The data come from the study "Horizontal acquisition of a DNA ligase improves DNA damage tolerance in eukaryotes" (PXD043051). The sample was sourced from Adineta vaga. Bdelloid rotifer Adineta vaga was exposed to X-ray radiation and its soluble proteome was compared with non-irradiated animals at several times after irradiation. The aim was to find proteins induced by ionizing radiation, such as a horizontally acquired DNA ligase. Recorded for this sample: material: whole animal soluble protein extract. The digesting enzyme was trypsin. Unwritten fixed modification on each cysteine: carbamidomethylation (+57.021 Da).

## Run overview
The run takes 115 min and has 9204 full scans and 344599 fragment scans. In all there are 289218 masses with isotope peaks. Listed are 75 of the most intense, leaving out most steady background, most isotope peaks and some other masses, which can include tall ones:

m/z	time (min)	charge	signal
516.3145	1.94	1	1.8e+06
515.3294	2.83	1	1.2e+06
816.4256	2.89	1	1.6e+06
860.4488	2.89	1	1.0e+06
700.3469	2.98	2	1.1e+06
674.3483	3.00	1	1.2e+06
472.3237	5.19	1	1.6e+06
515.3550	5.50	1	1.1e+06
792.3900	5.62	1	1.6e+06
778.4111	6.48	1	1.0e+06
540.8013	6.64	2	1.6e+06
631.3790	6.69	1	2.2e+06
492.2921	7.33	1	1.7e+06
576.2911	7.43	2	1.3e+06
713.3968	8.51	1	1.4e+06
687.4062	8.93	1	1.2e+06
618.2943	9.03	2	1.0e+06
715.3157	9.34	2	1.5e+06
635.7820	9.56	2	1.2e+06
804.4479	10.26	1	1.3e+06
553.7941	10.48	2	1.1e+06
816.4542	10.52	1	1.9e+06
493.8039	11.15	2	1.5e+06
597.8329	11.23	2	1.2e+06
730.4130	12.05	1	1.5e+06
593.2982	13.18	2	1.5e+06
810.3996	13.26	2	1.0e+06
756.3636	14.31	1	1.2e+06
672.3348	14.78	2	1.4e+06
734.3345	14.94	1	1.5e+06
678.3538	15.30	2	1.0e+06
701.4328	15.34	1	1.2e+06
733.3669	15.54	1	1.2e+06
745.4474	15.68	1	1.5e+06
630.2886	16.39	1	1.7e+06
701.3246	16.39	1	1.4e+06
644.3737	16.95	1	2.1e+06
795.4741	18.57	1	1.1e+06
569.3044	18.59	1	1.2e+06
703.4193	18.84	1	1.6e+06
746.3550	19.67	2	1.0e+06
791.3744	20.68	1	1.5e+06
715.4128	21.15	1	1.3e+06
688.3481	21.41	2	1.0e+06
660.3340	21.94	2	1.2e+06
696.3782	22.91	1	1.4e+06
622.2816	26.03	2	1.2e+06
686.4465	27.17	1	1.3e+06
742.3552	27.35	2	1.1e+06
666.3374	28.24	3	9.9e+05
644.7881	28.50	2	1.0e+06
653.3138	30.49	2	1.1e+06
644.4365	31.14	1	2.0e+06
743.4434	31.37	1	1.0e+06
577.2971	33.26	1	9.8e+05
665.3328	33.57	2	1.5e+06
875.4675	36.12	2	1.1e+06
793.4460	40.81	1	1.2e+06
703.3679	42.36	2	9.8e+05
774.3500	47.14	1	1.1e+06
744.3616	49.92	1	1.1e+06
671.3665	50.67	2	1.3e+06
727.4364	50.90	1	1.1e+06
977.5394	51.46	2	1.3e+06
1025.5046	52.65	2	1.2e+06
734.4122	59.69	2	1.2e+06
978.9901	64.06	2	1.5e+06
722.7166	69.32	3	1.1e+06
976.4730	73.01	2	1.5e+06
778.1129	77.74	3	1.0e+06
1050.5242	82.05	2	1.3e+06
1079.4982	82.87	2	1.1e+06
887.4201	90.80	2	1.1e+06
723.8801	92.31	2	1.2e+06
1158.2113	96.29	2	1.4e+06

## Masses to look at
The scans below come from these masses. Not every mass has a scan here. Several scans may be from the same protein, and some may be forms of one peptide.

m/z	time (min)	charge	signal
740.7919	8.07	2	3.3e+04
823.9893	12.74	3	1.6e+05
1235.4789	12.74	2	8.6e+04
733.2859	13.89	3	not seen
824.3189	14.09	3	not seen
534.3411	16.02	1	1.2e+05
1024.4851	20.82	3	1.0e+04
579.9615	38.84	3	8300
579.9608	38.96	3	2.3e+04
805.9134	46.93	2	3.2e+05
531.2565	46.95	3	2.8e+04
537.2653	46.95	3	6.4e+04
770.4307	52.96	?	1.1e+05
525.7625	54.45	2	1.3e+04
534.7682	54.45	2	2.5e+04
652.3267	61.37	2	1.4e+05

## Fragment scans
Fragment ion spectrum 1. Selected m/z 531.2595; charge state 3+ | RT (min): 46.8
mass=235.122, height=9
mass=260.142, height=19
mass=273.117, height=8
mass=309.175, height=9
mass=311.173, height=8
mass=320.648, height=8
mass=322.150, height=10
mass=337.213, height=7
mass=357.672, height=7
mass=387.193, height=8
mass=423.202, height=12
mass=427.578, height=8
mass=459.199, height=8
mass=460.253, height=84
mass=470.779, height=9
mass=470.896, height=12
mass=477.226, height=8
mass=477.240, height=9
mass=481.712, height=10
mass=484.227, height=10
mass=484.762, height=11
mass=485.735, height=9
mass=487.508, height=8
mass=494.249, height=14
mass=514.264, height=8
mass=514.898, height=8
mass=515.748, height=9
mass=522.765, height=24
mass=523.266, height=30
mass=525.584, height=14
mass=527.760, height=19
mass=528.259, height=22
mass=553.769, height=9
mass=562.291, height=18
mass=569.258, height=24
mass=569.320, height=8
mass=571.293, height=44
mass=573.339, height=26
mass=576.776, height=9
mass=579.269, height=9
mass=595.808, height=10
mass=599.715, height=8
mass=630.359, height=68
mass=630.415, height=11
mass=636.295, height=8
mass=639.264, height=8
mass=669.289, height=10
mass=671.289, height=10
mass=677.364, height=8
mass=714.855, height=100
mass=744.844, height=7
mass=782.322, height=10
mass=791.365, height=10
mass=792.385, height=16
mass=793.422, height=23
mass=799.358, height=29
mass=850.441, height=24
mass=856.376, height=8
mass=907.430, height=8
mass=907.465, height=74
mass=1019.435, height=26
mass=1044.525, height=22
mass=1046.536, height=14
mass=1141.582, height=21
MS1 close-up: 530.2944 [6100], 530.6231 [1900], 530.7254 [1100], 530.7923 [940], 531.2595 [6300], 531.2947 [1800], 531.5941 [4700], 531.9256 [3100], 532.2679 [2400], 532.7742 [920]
Proposed peptide: YGT[Dehydrated]FPHGGYGLGLDR, very likely
Peak labels: y14(2+) = 714.855, y4 = 460.253, y9 = 907.465, y6 = 630.359, y11(2+) = 571.293, y10(2+) isotope = 523.266, b8 = 799.358, y5 = 573.339, b10 = 1019.435, y8 = 850.441, y10(2+) = 522.765, y7 = 793.422, y10 = 1044.525, y11 = 1141.582, y11-H2O(2+) = 562.291, p-NH3(3+) = 525.584, b9(2+) = 481.712, PH internal = 235.122, y2-NH3 = 273.117

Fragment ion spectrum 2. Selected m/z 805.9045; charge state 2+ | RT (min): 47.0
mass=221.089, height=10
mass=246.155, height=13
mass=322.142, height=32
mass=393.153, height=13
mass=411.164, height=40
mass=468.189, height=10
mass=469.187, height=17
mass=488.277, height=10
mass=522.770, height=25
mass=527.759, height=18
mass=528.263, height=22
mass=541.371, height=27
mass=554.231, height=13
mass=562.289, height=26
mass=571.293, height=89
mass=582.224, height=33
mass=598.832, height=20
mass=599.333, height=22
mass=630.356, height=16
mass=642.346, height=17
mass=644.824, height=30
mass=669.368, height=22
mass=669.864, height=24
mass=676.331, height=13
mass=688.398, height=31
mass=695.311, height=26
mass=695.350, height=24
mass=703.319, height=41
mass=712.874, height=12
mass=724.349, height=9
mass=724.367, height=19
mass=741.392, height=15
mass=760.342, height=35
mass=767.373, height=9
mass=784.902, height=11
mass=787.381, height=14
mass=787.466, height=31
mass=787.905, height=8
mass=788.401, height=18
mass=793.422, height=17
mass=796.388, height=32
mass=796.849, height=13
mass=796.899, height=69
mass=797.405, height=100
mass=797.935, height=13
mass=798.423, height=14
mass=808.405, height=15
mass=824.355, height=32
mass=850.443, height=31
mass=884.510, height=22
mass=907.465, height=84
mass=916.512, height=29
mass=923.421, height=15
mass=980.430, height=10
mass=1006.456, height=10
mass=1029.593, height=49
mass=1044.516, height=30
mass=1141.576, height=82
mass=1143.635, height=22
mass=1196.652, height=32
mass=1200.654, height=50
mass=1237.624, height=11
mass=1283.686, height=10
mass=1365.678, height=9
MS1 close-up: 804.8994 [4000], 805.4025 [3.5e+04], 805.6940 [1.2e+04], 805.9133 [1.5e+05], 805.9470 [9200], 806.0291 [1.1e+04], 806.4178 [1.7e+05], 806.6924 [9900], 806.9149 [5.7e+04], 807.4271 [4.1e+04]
Proposed peptide: YGTFPHGGYGLGLDR selected as M+1, very likely
Peak labels: y11(2+) = 571.293, y9 = 907.465, y11 = 1141.576, b6 = 703.319, b7 = 760.342, b3 = 322.142, p-H2O(2+) = 796.388, y8 = 850.443, y12(2+) = 644.824, y10 = 1044.516, y11-H2O(2+) = 562.289, y10(2+) = 522.770, y13(2+) = 695.350, y7 = 793.422, y6 = 630.356, b2 = 221.089, b9 = 980.430

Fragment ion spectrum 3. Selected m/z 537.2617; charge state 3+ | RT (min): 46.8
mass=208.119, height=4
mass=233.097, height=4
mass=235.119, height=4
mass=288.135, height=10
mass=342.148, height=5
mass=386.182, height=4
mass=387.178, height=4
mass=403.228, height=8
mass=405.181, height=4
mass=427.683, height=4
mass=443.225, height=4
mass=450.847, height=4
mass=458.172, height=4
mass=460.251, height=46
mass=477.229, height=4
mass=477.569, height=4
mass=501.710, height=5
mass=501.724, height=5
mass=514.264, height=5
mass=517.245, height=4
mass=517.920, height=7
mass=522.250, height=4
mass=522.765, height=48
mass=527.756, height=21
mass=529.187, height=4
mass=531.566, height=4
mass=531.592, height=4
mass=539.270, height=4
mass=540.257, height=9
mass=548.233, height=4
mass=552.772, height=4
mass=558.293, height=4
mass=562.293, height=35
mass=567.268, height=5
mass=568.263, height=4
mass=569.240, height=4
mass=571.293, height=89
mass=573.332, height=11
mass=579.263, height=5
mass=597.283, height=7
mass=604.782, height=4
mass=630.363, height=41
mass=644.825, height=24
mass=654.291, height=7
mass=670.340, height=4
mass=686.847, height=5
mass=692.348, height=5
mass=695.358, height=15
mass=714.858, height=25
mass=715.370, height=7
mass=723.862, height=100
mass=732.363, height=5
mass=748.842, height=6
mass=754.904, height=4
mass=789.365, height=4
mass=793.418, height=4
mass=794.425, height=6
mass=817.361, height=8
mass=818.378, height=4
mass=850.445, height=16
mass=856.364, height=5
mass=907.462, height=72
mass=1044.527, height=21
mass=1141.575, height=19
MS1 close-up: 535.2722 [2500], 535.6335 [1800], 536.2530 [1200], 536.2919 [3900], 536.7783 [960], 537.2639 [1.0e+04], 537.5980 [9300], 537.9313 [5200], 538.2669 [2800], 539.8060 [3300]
Relative to scan 1, this peptide measures about 18.01 Da heavier. The peaks in common include that scan's y6, y7, y8, y9, y10, y10(2+), y11 and y11(2+). Shifted by that mass, divided by the ion's charge: that scan's b8 to 817.361, y14(2+) to 723.862.
Proposed peptide: YGTFPHGGYGLGLDR, near certain
Peak labels: y14(2+) = 723.862, y11(2+) = 571.293, y9 = 907.462, y10(2+) = 522.765, y4 = 460.251, y6 = 630.363, y11-H2O(2+) = 562.293, y14-H2O(2+) = 714.858, y12(2+) = 644.825, y10 = 1044.527, y11 = 1141.575, y8 = 850.445, y13(2+) = 695.358, y5 = 573.332, y3 = 403.228, b8 = 817.361, y13-NH3(2+) = 686.847, PH internal = 235.119, y7 = 793.418, a8 = 789.365, p-NH3(3+) = 531.592, y4-NH3 = 443.225

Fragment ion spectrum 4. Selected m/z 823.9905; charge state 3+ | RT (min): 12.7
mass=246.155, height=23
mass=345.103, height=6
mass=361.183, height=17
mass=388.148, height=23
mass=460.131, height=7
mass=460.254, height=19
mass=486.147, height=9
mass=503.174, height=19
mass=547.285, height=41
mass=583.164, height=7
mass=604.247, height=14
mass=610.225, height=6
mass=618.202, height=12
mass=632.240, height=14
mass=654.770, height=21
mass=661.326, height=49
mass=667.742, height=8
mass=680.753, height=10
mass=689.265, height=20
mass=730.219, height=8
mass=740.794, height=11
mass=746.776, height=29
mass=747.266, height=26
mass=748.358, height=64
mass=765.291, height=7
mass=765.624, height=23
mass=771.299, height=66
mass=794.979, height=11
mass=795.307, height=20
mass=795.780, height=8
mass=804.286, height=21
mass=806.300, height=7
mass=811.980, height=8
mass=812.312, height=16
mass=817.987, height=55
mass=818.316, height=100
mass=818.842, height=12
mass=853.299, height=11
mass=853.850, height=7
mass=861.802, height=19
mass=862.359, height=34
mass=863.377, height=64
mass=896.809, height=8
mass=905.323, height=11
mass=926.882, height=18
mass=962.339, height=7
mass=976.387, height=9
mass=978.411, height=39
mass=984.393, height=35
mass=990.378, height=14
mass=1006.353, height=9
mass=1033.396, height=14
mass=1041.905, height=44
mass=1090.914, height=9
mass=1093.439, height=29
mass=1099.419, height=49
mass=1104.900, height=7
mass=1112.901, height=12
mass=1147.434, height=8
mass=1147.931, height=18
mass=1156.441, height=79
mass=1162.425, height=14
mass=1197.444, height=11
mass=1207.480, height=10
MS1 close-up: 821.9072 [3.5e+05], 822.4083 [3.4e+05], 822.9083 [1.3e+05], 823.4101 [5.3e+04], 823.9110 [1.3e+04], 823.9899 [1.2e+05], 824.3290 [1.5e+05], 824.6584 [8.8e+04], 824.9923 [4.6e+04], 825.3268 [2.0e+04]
Proposed peptide: SANDDDESRGDTNDDDSNSVDAR, near certain
Peak labels: p-NH3(3+) = 818.316, y21(2+) = 1156.441, y21(3+) = 771.299, y8 = 863.377, y7 = 748.358, p-H2O(3+) = 817.987, y6 = 661.326, y20(2+) = 1099.419, y19(2+) = 1041.905, y5 = 547.285, y9 = 978.411, y18(2+) = 984.393, y16(2+) = 862.359, y10 = 1093.439, b14(2+) = 746.776, b4 = 388.148, y2 = 246.155, b15(2+) = 804.286, y12(2+) = 654.770, y22(3+) isotope = 795.307, b13(2+) = 689.265, b5 = 503.174, y4 = 460.254, b16(2+) = 861.802, y21-NH3(2+) = 1147.931, y17(2+) = 926.882, y3 = 361.183, y19-NH3(2+) = 1033.396, b9 = 990.378, b12(2+) = 632.240, b11 = 1162.425, y11(2+) = 604.247, b6 = 618.202, b21(2+) = 1112.901, y15(2+) = 818.842, y14(2+) = 740.794, y22(3+) = 794.979, b17(2+) = 905.323, b13-NH3(2+) = 680.753, y11 = 1207.480, y20-NH3(2+) = 1090.914, b5-NH3 = 486.147, b15-NH3(2+) = 795.780, b17-NH3(2+) = 896.809, b7-NH3 = 730.219, y21-H2O(2+) = 1147.434, y16-NH3(2+) = 853.850, b18(2+) = 962.339, NDDD internal = 460.131, NDD internal = 345.103

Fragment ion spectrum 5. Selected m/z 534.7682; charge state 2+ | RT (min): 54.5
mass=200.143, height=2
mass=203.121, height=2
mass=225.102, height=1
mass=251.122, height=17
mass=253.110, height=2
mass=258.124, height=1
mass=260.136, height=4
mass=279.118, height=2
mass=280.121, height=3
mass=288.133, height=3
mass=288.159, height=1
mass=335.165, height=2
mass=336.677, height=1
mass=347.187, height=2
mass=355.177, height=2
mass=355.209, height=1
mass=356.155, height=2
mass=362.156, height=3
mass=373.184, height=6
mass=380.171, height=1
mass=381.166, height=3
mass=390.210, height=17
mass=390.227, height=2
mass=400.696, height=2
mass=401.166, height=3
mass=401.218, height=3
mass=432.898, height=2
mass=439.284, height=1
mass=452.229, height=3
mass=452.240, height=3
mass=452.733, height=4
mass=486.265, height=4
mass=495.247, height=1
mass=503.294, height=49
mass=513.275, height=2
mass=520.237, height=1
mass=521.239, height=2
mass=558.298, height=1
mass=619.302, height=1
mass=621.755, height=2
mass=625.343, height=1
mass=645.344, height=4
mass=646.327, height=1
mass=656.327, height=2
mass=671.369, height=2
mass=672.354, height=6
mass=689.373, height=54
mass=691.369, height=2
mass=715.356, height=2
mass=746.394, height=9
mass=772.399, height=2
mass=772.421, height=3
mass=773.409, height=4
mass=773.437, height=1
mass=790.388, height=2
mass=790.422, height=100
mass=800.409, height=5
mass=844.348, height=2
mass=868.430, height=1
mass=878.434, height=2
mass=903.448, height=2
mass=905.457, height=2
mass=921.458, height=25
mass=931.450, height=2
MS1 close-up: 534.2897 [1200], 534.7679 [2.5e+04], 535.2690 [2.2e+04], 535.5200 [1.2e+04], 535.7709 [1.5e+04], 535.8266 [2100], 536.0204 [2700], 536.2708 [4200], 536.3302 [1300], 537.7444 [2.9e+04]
Proposed peptide: FMTWLTNR, near certain
Peak labels: y6 = 790.422, y5 = 689.373, y4 = 503.294, y7 = 921.458, y3 = 390.210, a2 = 251.122, y3-NH3 = 373.184, y5-NH3 = 672.354, y4-NH3 = 486.265, b3-H2O = 362.156, y7-H2O(2+) = 452.229, TW internal = 288.133, TWL internal = 401.218, y6-H2O = 772.421, y5-H2O = 671.369, b2 = 279.118, y7-H2O = 903.448, y5-NH3(2+) = 336.677

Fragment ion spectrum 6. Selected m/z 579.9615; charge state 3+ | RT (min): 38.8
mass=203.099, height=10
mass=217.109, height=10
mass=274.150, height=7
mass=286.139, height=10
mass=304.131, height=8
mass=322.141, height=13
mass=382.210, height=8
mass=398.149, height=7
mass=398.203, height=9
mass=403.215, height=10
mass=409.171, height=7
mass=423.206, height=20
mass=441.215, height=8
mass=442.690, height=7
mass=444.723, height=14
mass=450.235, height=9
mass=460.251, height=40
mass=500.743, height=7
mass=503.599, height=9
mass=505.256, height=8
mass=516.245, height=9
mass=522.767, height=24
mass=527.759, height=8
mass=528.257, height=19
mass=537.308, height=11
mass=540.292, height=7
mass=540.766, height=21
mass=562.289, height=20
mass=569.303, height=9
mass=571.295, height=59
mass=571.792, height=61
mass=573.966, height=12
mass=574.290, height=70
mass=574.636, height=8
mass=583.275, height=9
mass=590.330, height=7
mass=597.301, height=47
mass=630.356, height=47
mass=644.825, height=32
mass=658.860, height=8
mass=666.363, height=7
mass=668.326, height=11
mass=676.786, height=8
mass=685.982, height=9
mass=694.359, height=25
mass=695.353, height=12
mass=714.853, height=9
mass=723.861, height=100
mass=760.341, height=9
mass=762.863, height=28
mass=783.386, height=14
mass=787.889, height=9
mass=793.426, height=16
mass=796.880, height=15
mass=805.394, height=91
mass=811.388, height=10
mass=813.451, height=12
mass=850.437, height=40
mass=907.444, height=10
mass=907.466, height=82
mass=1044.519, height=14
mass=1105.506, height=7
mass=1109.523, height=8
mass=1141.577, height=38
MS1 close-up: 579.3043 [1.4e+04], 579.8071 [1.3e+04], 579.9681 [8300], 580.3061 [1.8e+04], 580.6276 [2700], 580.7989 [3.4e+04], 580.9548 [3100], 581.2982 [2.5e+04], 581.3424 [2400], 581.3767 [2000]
Compared with scan 3, the neutral mass is about 128.10 Da heavier. The peaks in common include scan 3's y9, y10, y10(2+), y11, y11(2+), y12(2+), y13(2+) and y14(2+).
Proposed peptide: KYGTFPHGGYGLGLDR, near certain
Peak labels: y14(2+) = 723.861, y15(2+) = 805.394, y9 = 907.466, p-NH3(3+) = 574.290, y11(2+) isotope = 571.792, y11(2+) = 571.295, y6 = 630.356, b5 = 597.301, y4 = 460.251, y8 = 850.437, y11 = 1141.577, y12(2+) = 644.825, b6 = 694.359, y10(2+) = 522.767, y11-H2O(2+) = 562.289, y7 = 793.426, y15-NH3(2+) = 796.880, b8(2+) = 444.723, y10 = 1044.519, YGT internal = 322.141, p-H2O(3+) = 573.966, y13(2+) = 695.353, b13(2+) = 668.326, GLD internal = 286.139, b4-NH3(2+) = 217.109, b11(2+) = 583.275, y14-H2O(2+) = 714.853, b4 = 450.235, YGT-H2O internal = 304.131, b2-H2O = 274.150, a6 = 666.363

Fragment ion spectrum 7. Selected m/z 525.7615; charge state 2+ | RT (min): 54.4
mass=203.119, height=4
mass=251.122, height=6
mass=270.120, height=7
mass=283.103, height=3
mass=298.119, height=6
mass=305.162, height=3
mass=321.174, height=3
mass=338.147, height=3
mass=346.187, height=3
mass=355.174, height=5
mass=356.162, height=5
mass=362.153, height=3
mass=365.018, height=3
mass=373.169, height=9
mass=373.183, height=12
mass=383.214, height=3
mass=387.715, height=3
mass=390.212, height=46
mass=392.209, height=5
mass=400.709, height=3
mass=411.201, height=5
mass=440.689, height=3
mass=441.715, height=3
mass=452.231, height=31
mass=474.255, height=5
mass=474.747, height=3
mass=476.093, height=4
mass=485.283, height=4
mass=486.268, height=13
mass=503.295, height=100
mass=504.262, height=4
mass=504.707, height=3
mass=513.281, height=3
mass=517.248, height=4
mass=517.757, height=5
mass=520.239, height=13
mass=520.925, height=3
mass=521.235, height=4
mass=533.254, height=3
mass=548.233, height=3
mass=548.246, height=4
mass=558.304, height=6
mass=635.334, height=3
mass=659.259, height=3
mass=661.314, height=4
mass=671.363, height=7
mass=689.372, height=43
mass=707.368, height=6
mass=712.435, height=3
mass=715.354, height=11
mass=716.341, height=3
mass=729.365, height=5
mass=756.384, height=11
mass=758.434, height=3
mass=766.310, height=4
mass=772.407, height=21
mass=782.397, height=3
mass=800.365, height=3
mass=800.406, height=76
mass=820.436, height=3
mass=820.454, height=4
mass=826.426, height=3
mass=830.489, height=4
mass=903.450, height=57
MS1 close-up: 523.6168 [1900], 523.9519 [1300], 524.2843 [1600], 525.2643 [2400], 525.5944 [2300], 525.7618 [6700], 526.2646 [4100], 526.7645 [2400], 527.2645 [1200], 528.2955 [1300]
Against scan 5, this peptide measures about 18.01 Da lighter. Recurring here: scan 5's y3, y4 and y5. Shifted by that mass: that scan's y6 to 772.407, y7 to 903.450.
Proposed peptide: FMT[Dehydrated]WLTNR, very likely
Peak labels: y4 = 503.295, y7 = 903.450, y3 = 390.212, y5 = 689.372, y7(2+) = 452.231, y6 = 772.407, a4 = 520.239, y4-NH3 = 486.268, y3-NH3 = 373.183, y5-H2O = 671.363, a2 = 251.122, y4-H2O = 485.283, b5 = 661.314, p-NH3(2+) = 517.248, b3 = 362.153, b4 = 548.233

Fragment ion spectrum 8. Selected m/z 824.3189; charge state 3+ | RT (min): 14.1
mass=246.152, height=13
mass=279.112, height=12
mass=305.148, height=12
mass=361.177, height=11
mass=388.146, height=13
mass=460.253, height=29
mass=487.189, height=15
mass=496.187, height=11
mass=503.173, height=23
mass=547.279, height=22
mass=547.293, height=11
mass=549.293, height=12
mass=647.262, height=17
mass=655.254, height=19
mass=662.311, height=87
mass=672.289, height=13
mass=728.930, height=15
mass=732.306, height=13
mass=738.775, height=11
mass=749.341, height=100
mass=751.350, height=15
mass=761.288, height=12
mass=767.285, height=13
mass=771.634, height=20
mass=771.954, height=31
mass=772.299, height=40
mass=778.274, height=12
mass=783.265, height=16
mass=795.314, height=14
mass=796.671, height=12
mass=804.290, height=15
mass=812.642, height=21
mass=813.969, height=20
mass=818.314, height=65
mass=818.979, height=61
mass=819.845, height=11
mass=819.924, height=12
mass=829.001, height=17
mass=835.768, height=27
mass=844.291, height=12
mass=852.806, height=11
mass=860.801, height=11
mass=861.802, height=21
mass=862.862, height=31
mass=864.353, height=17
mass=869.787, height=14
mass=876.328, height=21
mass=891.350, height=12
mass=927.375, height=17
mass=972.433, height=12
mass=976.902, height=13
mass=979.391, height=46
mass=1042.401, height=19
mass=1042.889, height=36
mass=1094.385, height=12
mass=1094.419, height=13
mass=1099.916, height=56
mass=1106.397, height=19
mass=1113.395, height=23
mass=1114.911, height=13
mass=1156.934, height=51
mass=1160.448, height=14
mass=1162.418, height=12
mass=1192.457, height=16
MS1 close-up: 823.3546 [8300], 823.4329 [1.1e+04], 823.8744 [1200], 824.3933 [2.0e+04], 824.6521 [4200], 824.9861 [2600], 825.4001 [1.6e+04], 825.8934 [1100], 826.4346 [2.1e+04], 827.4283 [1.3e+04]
Against scan 4, this peptide measures about 0.99 Da heavier. The peaks in common include that scan's b5, b11, b15(2+), b16(2+), y2, y3, y4 and y5. Moved by the same mass, divided by the ion's charge: scan 4's b21(2+) to 1113.395, y6 to 662.311, y7 to 749.341, y8 to 864.353, y9 to 979.391.
Proposed peptide: SANDDDESRGDTNDDDSN[Deamidated]SVDAR, near certain
Peak labels: y7 = 749.341, y6 = 662.311, p-H2O(3+) = 818.314, y20(2+) = 1099.916, y21(2+) = 1156.934, y9 = 979.391, y16(2+) = 862.862, y4 = 460.253, b5 = 503.173, b21(2+) = 1113.395, y5 = 547.279, b16(2+) = 861.802, y19(2+) = 1042.401, y12(2+) = 655.254, y8 = 864.353, y17(2+) = 927.375, y22(2+) = 1192.457, b15(2+) = 804.290, y2 = 246.152, b4 = 388.146, y7-NH3 = 732.306, y10 = 1094.419, b11 = 1162.418, b16-H2O(2+) = 852.806, y3 = 361.177

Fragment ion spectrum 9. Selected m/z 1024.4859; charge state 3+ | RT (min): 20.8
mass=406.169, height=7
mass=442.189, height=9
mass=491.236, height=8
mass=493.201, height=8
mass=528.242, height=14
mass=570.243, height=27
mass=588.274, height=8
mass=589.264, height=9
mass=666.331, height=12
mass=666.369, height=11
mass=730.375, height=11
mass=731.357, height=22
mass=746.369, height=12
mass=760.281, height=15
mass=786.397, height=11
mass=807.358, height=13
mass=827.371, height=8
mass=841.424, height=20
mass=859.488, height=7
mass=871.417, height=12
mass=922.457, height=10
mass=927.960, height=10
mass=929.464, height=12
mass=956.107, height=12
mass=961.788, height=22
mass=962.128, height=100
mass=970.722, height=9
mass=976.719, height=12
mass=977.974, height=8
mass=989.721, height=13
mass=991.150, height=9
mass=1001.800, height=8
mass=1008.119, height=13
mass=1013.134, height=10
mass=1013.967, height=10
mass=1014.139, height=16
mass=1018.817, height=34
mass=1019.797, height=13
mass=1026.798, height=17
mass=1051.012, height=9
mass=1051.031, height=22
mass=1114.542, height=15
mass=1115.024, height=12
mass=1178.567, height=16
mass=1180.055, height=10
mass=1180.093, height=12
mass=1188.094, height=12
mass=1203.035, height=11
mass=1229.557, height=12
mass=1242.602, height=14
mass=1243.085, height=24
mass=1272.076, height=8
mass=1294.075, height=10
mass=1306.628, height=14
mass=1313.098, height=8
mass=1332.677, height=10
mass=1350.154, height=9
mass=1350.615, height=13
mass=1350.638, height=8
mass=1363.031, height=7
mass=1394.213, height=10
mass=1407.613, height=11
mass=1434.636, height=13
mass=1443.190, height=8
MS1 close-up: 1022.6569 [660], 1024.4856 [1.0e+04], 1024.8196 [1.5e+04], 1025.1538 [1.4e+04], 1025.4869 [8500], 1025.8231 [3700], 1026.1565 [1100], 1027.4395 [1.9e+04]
Proposed peptide: no peptide assigned

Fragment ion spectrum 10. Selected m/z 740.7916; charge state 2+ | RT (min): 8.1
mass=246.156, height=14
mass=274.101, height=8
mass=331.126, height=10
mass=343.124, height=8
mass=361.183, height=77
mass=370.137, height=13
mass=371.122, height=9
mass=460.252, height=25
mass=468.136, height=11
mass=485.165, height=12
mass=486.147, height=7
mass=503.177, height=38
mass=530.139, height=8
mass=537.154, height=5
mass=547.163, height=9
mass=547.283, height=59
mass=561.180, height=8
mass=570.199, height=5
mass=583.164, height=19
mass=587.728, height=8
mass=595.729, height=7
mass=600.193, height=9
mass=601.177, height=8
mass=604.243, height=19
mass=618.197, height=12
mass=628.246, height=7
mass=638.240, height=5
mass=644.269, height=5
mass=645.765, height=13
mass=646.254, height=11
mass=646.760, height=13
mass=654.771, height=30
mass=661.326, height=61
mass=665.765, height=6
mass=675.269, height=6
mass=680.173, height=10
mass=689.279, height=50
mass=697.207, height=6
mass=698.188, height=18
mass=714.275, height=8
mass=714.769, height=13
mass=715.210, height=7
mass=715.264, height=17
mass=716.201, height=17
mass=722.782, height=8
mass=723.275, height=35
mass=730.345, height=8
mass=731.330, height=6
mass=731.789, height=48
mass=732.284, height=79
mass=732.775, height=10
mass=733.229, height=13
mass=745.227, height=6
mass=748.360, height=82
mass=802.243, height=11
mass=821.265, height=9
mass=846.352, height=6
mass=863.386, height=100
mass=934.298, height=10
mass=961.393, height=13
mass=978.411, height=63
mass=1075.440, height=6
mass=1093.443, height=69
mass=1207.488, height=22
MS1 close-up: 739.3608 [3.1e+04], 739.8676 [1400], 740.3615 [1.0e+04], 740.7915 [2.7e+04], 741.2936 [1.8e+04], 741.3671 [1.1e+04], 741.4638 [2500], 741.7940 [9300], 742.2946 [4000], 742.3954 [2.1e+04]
Compared with scan 4, the neutral mass is about 989.38 Da lighter. The peaks in common include that scan's y6, y7, y8, y9, y10, y11, y11(2+) and y12(2+).
Proposed peptide: GDTNDDDSNSVDAR, near certain
Peak labels: y8 = 863.386, y7 = 748.360, p-NH3(2+) = 732.284, y3 = 361.183, y10 = 1093.443, y9 = 978.411, y6 = 661.326, y5 = 547.283, p-H2O(2+) = 731.789, b5 = 503.177, y12(2+) = 654.771, y4 = 460.252, y11 = 1207.488, y11(2+) = 604.243, b7-NH3 = 716.201, y2 = 246.156, y12-H2O(2+) = 645.765, y12-NH3(2+) isotope = 646.760, b4-H2O = 370.137, b7 = 733.229, y9-NH3 = 961.393, b5-H2O = 485.165, b6 = 618.197, b8-H2O = 802.243, y12-NH3(2+) = 646.254, DTN internal = 331.126, b9 = 934.298, b6-H2O = 600.193, b4-NH3 = 371.122, b3 = 274.101, y7-H2O = 730.345, b6-NH3 = 601.177, b7-H2O = 715.210, b5-NH3 = 486.147, y11-NH3(2+) = 595.729, y10-H2O = 1075.440, y7-NH3 = 731.330, y8-NH3 = 846.352

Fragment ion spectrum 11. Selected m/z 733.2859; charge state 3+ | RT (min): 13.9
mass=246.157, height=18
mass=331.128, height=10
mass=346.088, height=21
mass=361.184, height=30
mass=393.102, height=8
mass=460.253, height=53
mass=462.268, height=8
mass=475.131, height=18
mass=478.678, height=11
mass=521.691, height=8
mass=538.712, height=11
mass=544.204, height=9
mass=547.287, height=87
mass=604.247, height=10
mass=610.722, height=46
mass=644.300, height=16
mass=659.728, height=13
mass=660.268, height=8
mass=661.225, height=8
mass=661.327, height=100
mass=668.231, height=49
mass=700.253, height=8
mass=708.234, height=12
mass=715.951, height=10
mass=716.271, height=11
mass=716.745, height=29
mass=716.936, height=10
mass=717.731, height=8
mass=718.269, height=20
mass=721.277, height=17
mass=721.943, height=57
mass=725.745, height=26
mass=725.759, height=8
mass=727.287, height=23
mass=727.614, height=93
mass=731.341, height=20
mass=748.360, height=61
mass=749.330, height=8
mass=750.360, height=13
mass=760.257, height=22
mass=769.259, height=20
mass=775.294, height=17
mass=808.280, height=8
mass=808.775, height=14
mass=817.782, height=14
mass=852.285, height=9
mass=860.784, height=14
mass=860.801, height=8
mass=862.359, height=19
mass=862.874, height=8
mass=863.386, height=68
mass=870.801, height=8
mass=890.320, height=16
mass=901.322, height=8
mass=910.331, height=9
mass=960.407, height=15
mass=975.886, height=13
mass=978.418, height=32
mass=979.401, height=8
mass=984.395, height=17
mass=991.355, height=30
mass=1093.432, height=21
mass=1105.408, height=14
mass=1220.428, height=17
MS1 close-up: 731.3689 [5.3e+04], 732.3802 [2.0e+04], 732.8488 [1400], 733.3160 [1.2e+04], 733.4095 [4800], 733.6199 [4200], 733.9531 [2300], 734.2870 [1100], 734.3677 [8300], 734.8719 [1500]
Relative to scan 4, the neutral mass is about 272.11 Da lighter. Shared peaks include scan 4's y6, y7, y8, y9, y10, y11(2+), y16(2+) and y18(2+). Moved by the same mass, divided by the ion's charge: scan 4's b6 to 346.088 (b3 here), b9 to 718.269 (b6 here), b11 to 890.320 (b8 here), b14(2+) to 610.722 (b11(2+) here), b15(2+) to 668.231 (b12(2+) here).
Proposed peptide: DDDESRGDTNDDDSNSVDAR, near certain
Peak labels: y6 = 661.327, p-NH3(3+) = 727.614, y5 = 547.287, y8 = 863.386, y7 = 748.360, y4 = 460.253, b12(2+) = 668.231, b11(2+) = 610.722, y9 = 978.418, y3 = 361.184, b9 = 991.355, b13-H2O(2+) = 716.745, b13(2+) = 725.745, p-H2O(3+) = 727.287, b14-H2O(2+) = 760.257, b3 = 346.088, y10 = 1093.432, b14(2+) = 769.259, b6 = 718.269, y7-NH3 = 731.341, y16(2+) = 862.359, b4 = 475.131, y2 = 246.157, y18(2+) = 984.395, b11 = 1220.428, b7 = 775.294, y6-NH3 = 644.300, b8 = 890.320, y9-H2O = 960.407, b10 = 1105.408, b15-NH3(2+) = 817.782, y18-NH3(2+) = 975.886, b12-NH3(2+) = 659.728, y10-NH3(2+) = 538.712, DTN internal = 331.128, y11(2+) = 604.247, b17-H2O(2+) = 910.331, b10-H2O(2+) = 544.204, b6-H2O = 700.253, b16-H2O(2+) = 860.801

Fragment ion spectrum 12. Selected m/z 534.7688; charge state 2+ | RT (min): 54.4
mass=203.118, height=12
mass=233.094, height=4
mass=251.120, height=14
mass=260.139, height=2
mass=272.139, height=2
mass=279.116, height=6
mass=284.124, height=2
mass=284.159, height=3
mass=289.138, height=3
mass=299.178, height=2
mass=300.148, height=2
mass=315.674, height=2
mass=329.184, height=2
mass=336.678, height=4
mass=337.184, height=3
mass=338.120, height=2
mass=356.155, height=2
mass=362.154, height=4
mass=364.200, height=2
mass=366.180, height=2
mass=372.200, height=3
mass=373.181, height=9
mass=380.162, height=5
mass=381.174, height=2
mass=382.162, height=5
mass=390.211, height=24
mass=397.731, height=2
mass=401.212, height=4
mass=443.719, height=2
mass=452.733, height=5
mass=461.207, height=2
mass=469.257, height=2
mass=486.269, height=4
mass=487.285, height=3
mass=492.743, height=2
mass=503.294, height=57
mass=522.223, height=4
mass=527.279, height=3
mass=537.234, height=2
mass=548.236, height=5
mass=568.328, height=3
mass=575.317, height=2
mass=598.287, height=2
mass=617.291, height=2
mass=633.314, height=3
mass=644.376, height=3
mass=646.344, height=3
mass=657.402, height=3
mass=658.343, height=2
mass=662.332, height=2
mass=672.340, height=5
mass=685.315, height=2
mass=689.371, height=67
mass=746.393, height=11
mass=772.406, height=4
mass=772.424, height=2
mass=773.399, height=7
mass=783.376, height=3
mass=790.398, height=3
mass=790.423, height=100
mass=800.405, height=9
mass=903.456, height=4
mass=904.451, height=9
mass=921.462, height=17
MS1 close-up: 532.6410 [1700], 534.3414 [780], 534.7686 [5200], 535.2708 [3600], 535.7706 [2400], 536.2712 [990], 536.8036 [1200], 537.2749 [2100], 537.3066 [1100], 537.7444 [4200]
The same precursor as scan 5 and at about the same time. Shared peaks include that scan's b2, y3, y4, y5, y6 and y7.
Proposed peptide: FMTWLTNR, near certain
Peak labels: y6 = 790.423, y5 = 689.371, y4 = 503.294, y3 = 390.211, y7 = 921.462, a2 = 251.120, y3-NH3 = 373.181, y6-NH3 = 773.399, b2 = 279.116, b4-H2O = 548.236, b3 = 380.162, y5-NH3 = 672.340, y4-NH3 = 486.269, b3-H2O = 362.154, y7-H2O = 903.456, y5-NH3(2+) = 336.678, MT internal = 233.094, y6-H2O = 772.406, y3-H2O = 372.200, LTN internal = 329.184, y2-NH3 = 272.139

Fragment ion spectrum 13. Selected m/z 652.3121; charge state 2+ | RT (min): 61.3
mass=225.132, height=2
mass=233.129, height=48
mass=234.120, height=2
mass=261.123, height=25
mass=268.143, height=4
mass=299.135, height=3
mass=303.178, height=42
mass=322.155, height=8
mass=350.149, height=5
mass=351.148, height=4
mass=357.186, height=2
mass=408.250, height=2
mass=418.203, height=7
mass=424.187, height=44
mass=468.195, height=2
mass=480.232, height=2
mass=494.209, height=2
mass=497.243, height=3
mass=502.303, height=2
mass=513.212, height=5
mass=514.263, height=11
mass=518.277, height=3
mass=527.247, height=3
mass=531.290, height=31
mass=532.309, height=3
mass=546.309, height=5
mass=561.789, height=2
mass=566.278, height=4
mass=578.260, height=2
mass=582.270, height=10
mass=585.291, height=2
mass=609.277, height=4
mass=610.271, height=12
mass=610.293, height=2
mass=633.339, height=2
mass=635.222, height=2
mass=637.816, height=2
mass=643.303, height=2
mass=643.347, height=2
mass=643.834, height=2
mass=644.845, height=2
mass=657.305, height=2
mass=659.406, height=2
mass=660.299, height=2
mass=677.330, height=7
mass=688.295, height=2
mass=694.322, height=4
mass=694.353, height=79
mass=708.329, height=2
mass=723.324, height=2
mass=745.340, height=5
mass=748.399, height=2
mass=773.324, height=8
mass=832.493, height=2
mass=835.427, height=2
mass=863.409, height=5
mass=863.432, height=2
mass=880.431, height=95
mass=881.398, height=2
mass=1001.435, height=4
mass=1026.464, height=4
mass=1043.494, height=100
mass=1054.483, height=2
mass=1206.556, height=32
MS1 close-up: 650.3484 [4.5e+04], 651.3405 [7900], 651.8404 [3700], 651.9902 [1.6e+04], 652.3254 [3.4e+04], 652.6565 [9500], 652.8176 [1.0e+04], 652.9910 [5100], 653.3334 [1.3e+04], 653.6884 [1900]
Proposed peptide: PYYWYLDQR, near certain
Peak labels: y7 = 1043.494, y6 = 880.431, y5 = 694.353, a2 = 233.129, b3 = 424.187, y2 = 303.178, y8 = 1206.556, y4 = 531.290, b2 = 261.123, b4 = 610.271, y4-NH3 = 514.263, a4 = 582.270, YW-CO internal = 322.155, b5 = 773.324, y3 = 418.203, y5-NH3 = 677.330, y6-NH3 = 863.409, YYW internal = 513.212, YW internal = 350.149, y7-NH3 = 1026.464, b7 = 1001.435, p-H2O(2+) = 643.303, WYLD internal = 578.260

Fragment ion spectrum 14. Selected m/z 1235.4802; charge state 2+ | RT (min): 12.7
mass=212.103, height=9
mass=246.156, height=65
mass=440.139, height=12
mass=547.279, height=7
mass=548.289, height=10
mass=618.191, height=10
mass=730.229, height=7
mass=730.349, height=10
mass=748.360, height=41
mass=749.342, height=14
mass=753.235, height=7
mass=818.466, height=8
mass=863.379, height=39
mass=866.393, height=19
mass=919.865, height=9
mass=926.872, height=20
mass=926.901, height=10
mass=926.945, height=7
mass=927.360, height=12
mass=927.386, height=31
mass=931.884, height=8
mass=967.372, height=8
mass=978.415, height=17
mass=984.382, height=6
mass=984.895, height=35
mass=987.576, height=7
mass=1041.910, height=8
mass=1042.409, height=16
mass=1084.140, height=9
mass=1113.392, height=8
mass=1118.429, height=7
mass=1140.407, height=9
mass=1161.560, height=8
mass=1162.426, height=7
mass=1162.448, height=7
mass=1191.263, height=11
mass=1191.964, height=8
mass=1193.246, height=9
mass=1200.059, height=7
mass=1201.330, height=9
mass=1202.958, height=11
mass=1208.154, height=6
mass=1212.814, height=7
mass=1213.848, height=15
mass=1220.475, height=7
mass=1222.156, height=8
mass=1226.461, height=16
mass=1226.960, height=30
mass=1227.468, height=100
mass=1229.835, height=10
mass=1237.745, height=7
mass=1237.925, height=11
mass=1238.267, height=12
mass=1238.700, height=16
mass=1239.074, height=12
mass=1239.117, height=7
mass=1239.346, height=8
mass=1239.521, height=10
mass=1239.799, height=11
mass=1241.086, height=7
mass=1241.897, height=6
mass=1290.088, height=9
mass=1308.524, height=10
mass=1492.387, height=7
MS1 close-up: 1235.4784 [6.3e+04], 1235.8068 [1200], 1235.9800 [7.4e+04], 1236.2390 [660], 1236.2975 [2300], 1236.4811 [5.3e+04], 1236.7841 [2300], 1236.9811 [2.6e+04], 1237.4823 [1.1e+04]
The same neutral mass as scan 4, at another charge and at about the same time. Recurring here: scan 4's y2, y5, y7, y8, y9, y17(2+), y18(2+) and y19(2+).
Proposed peptide: SANDDDESRGDTNDDDSNSVDAR, very likely
Peak labels: y2 = 246.156, y7 = 748.360, y8 = 863.379, p-NH3(2+) = 1226.960, y17(2+) = 926.872, y9 = 978.415, p-H2O(2+) = 1226.461, y19(2+) isotope = 1042.409, y7-H2O = 730.349, b6 = 618.191, y12 = 1308.524, y22(2+) = 1191.964, y19(2+) = 1041.910, y5 = 547.279, b7-NH3 = 730.229, b11 = 1162.426, y18(2+) = 984.382

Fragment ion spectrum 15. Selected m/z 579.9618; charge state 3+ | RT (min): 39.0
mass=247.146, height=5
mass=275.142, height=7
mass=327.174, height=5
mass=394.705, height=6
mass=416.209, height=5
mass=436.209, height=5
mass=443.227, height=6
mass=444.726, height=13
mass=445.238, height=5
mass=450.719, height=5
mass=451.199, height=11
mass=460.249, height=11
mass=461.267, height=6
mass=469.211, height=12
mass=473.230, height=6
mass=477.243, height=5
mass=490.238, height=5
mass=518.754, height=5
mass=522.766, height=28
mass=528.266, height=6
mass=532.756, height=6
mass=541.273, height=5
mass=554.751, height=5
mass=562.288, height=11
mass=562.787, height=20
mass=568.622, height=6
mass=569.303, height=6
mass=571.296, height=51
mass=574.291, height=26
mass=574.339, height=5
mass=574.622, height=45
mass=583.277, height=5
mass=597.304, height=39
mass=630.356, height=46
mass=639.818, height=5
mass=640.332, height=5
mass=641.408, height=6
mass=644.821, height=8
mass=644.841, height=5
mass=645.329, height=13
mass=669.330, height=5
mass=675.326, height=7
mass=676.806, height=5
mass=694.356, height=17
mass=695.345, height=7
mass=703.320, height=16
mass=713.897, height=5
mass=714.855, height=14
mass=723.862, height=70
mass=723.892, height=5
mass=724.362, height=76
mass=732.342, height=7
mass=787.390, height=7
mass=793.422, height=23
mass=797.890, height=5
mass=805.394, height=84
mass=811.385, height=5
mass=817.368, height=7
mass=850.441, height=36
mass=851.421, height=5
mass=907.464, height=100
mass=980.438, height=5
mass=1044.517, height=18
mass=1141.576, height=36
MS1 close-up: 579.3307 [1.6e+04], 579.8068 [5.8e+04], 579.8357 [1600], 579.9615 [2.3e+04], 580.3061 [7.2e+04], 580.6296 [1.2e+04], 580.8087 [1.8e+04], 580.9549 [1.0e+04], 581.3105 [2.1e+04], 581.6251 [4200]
The same precursor as scan 6 and at about the same time. Shared peaks include that scan's y10, y10(2+), y11, y11(2+), y12(2+), y13(2+), y14(2+) and y15(2+).
Proposed peptide: KYGTFPHGGYGLGLDR, near certain
Peak labels: y9 = 907.464, y15(2+) = 805.394, y14(2+) isotope = 724.362, y14(2+) = 723.862, y11(2+) = 571.296, y6 = 630.356, p-NH3(3+) isotope = 574.622, b5 = 597.304, y8 = 850.441, y11 = 1141.576, y10(2+) = 522.766, p-NH3(3+) = 574.291, y7 = 793.422, y11-NH3(2+) = 562.787, y10 = 1044.517, b6 = 694.356, y14-H2O(2+) = 714.855, b8(2+) = 444.726, YGTF internal = 469.211, y4 = 460.249, y11-H2O(2+) = 562.288, y12(2+) = 644.821, y13(2+) = 695.345, b2-NH3 = 275.142, b9(2+) = 473.230, y4-NH3 = 443.227, y9-H2O(2+) = 445.238, b12(2+) = 639.818, b8-NH3(2+) = 436.209, b7(2+) = 416.209, b11(2+) = 583.277

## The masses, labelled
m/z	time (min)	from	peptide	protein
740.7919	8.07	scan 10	GDTNDDDSNSVDAR	Uncharacterized protein (A0A814J8C7)
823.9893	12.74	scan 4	SANDDDESRGDTNDDDSNSVDAR	Uncharacterized protein (A0A814J8C7)
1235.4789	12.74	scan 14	SANDDDESRGDTNDDDSNSVDAR	Uncharacterized protein (A0A814J8C7)
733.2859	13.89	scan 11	DDDESRGDTNDDDSNSVDAR	Uncharacterized protein (A0A814J8C7)
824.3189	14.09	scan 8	SANDDDESRGDTNDDDSN[Deamidated]SVDAR	Uncharacterized protein (A0A814J8C7)
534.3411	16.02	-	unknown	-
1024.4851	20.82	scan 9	unknown	-
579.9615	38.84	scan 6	KYGTFPHGGYGLGLDR	Asparagine--tRNA ligase, cytoplasmic (A0A813R8R2)
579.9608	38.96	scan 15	KYGTFPHGGYGLGLDR	Asparagine--tRNA ligase, cytoplasmic (A0A813R8R2)
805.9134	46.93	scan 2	YGTFPHGGYGLGLDR selected as M+1	Asparagine--tRNA ligase, cytoplasmic (A0A813R8R2)
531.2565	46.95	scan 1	YGT[Dehydrated]FPHGGYGLGLDR	Asparagine--tRNA ligase, cytoplasmic (A0A813R8R2)
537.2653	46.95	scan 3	YGTFPHGGYGLGLDR	Asparagine--tRNA ligase, cytoplasmic (A0A813R8R2)
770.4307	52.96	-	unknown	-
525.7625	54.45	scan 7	FMT[Dehydrated]WLTNR	Asparagine--tRNA ligase, cytoplasmic (A0A813R8R2)
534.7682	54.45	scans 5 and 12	FMTWLTNR	Asparagine--tRNA ligase, cytoplasmic (A0A813R8R2)
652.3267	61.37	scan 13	PYYWYLDQR	Asparagine--tRNA ligase, cytoplasmic (A0A813R8R2)

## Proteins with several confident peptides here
- Scans 1, 2, 3, 5, 6, 7, 12, 13 and 15: 4 peptides of Asparagine--tRNA ligase, cytoplasmic (EDS130_LOCUS24349, A0A813R8R2, Adineta ricciae). These scans cover residues 514-546 of its 564 residues.
- Scans 4, 8, 10, 11 and 14: 3 peptides of Uncharacterized protein (EDS130_LOCUS16590, A0A814J8C7, Adineta ricciae). These scans cover residues 48-70 of its 230 residues.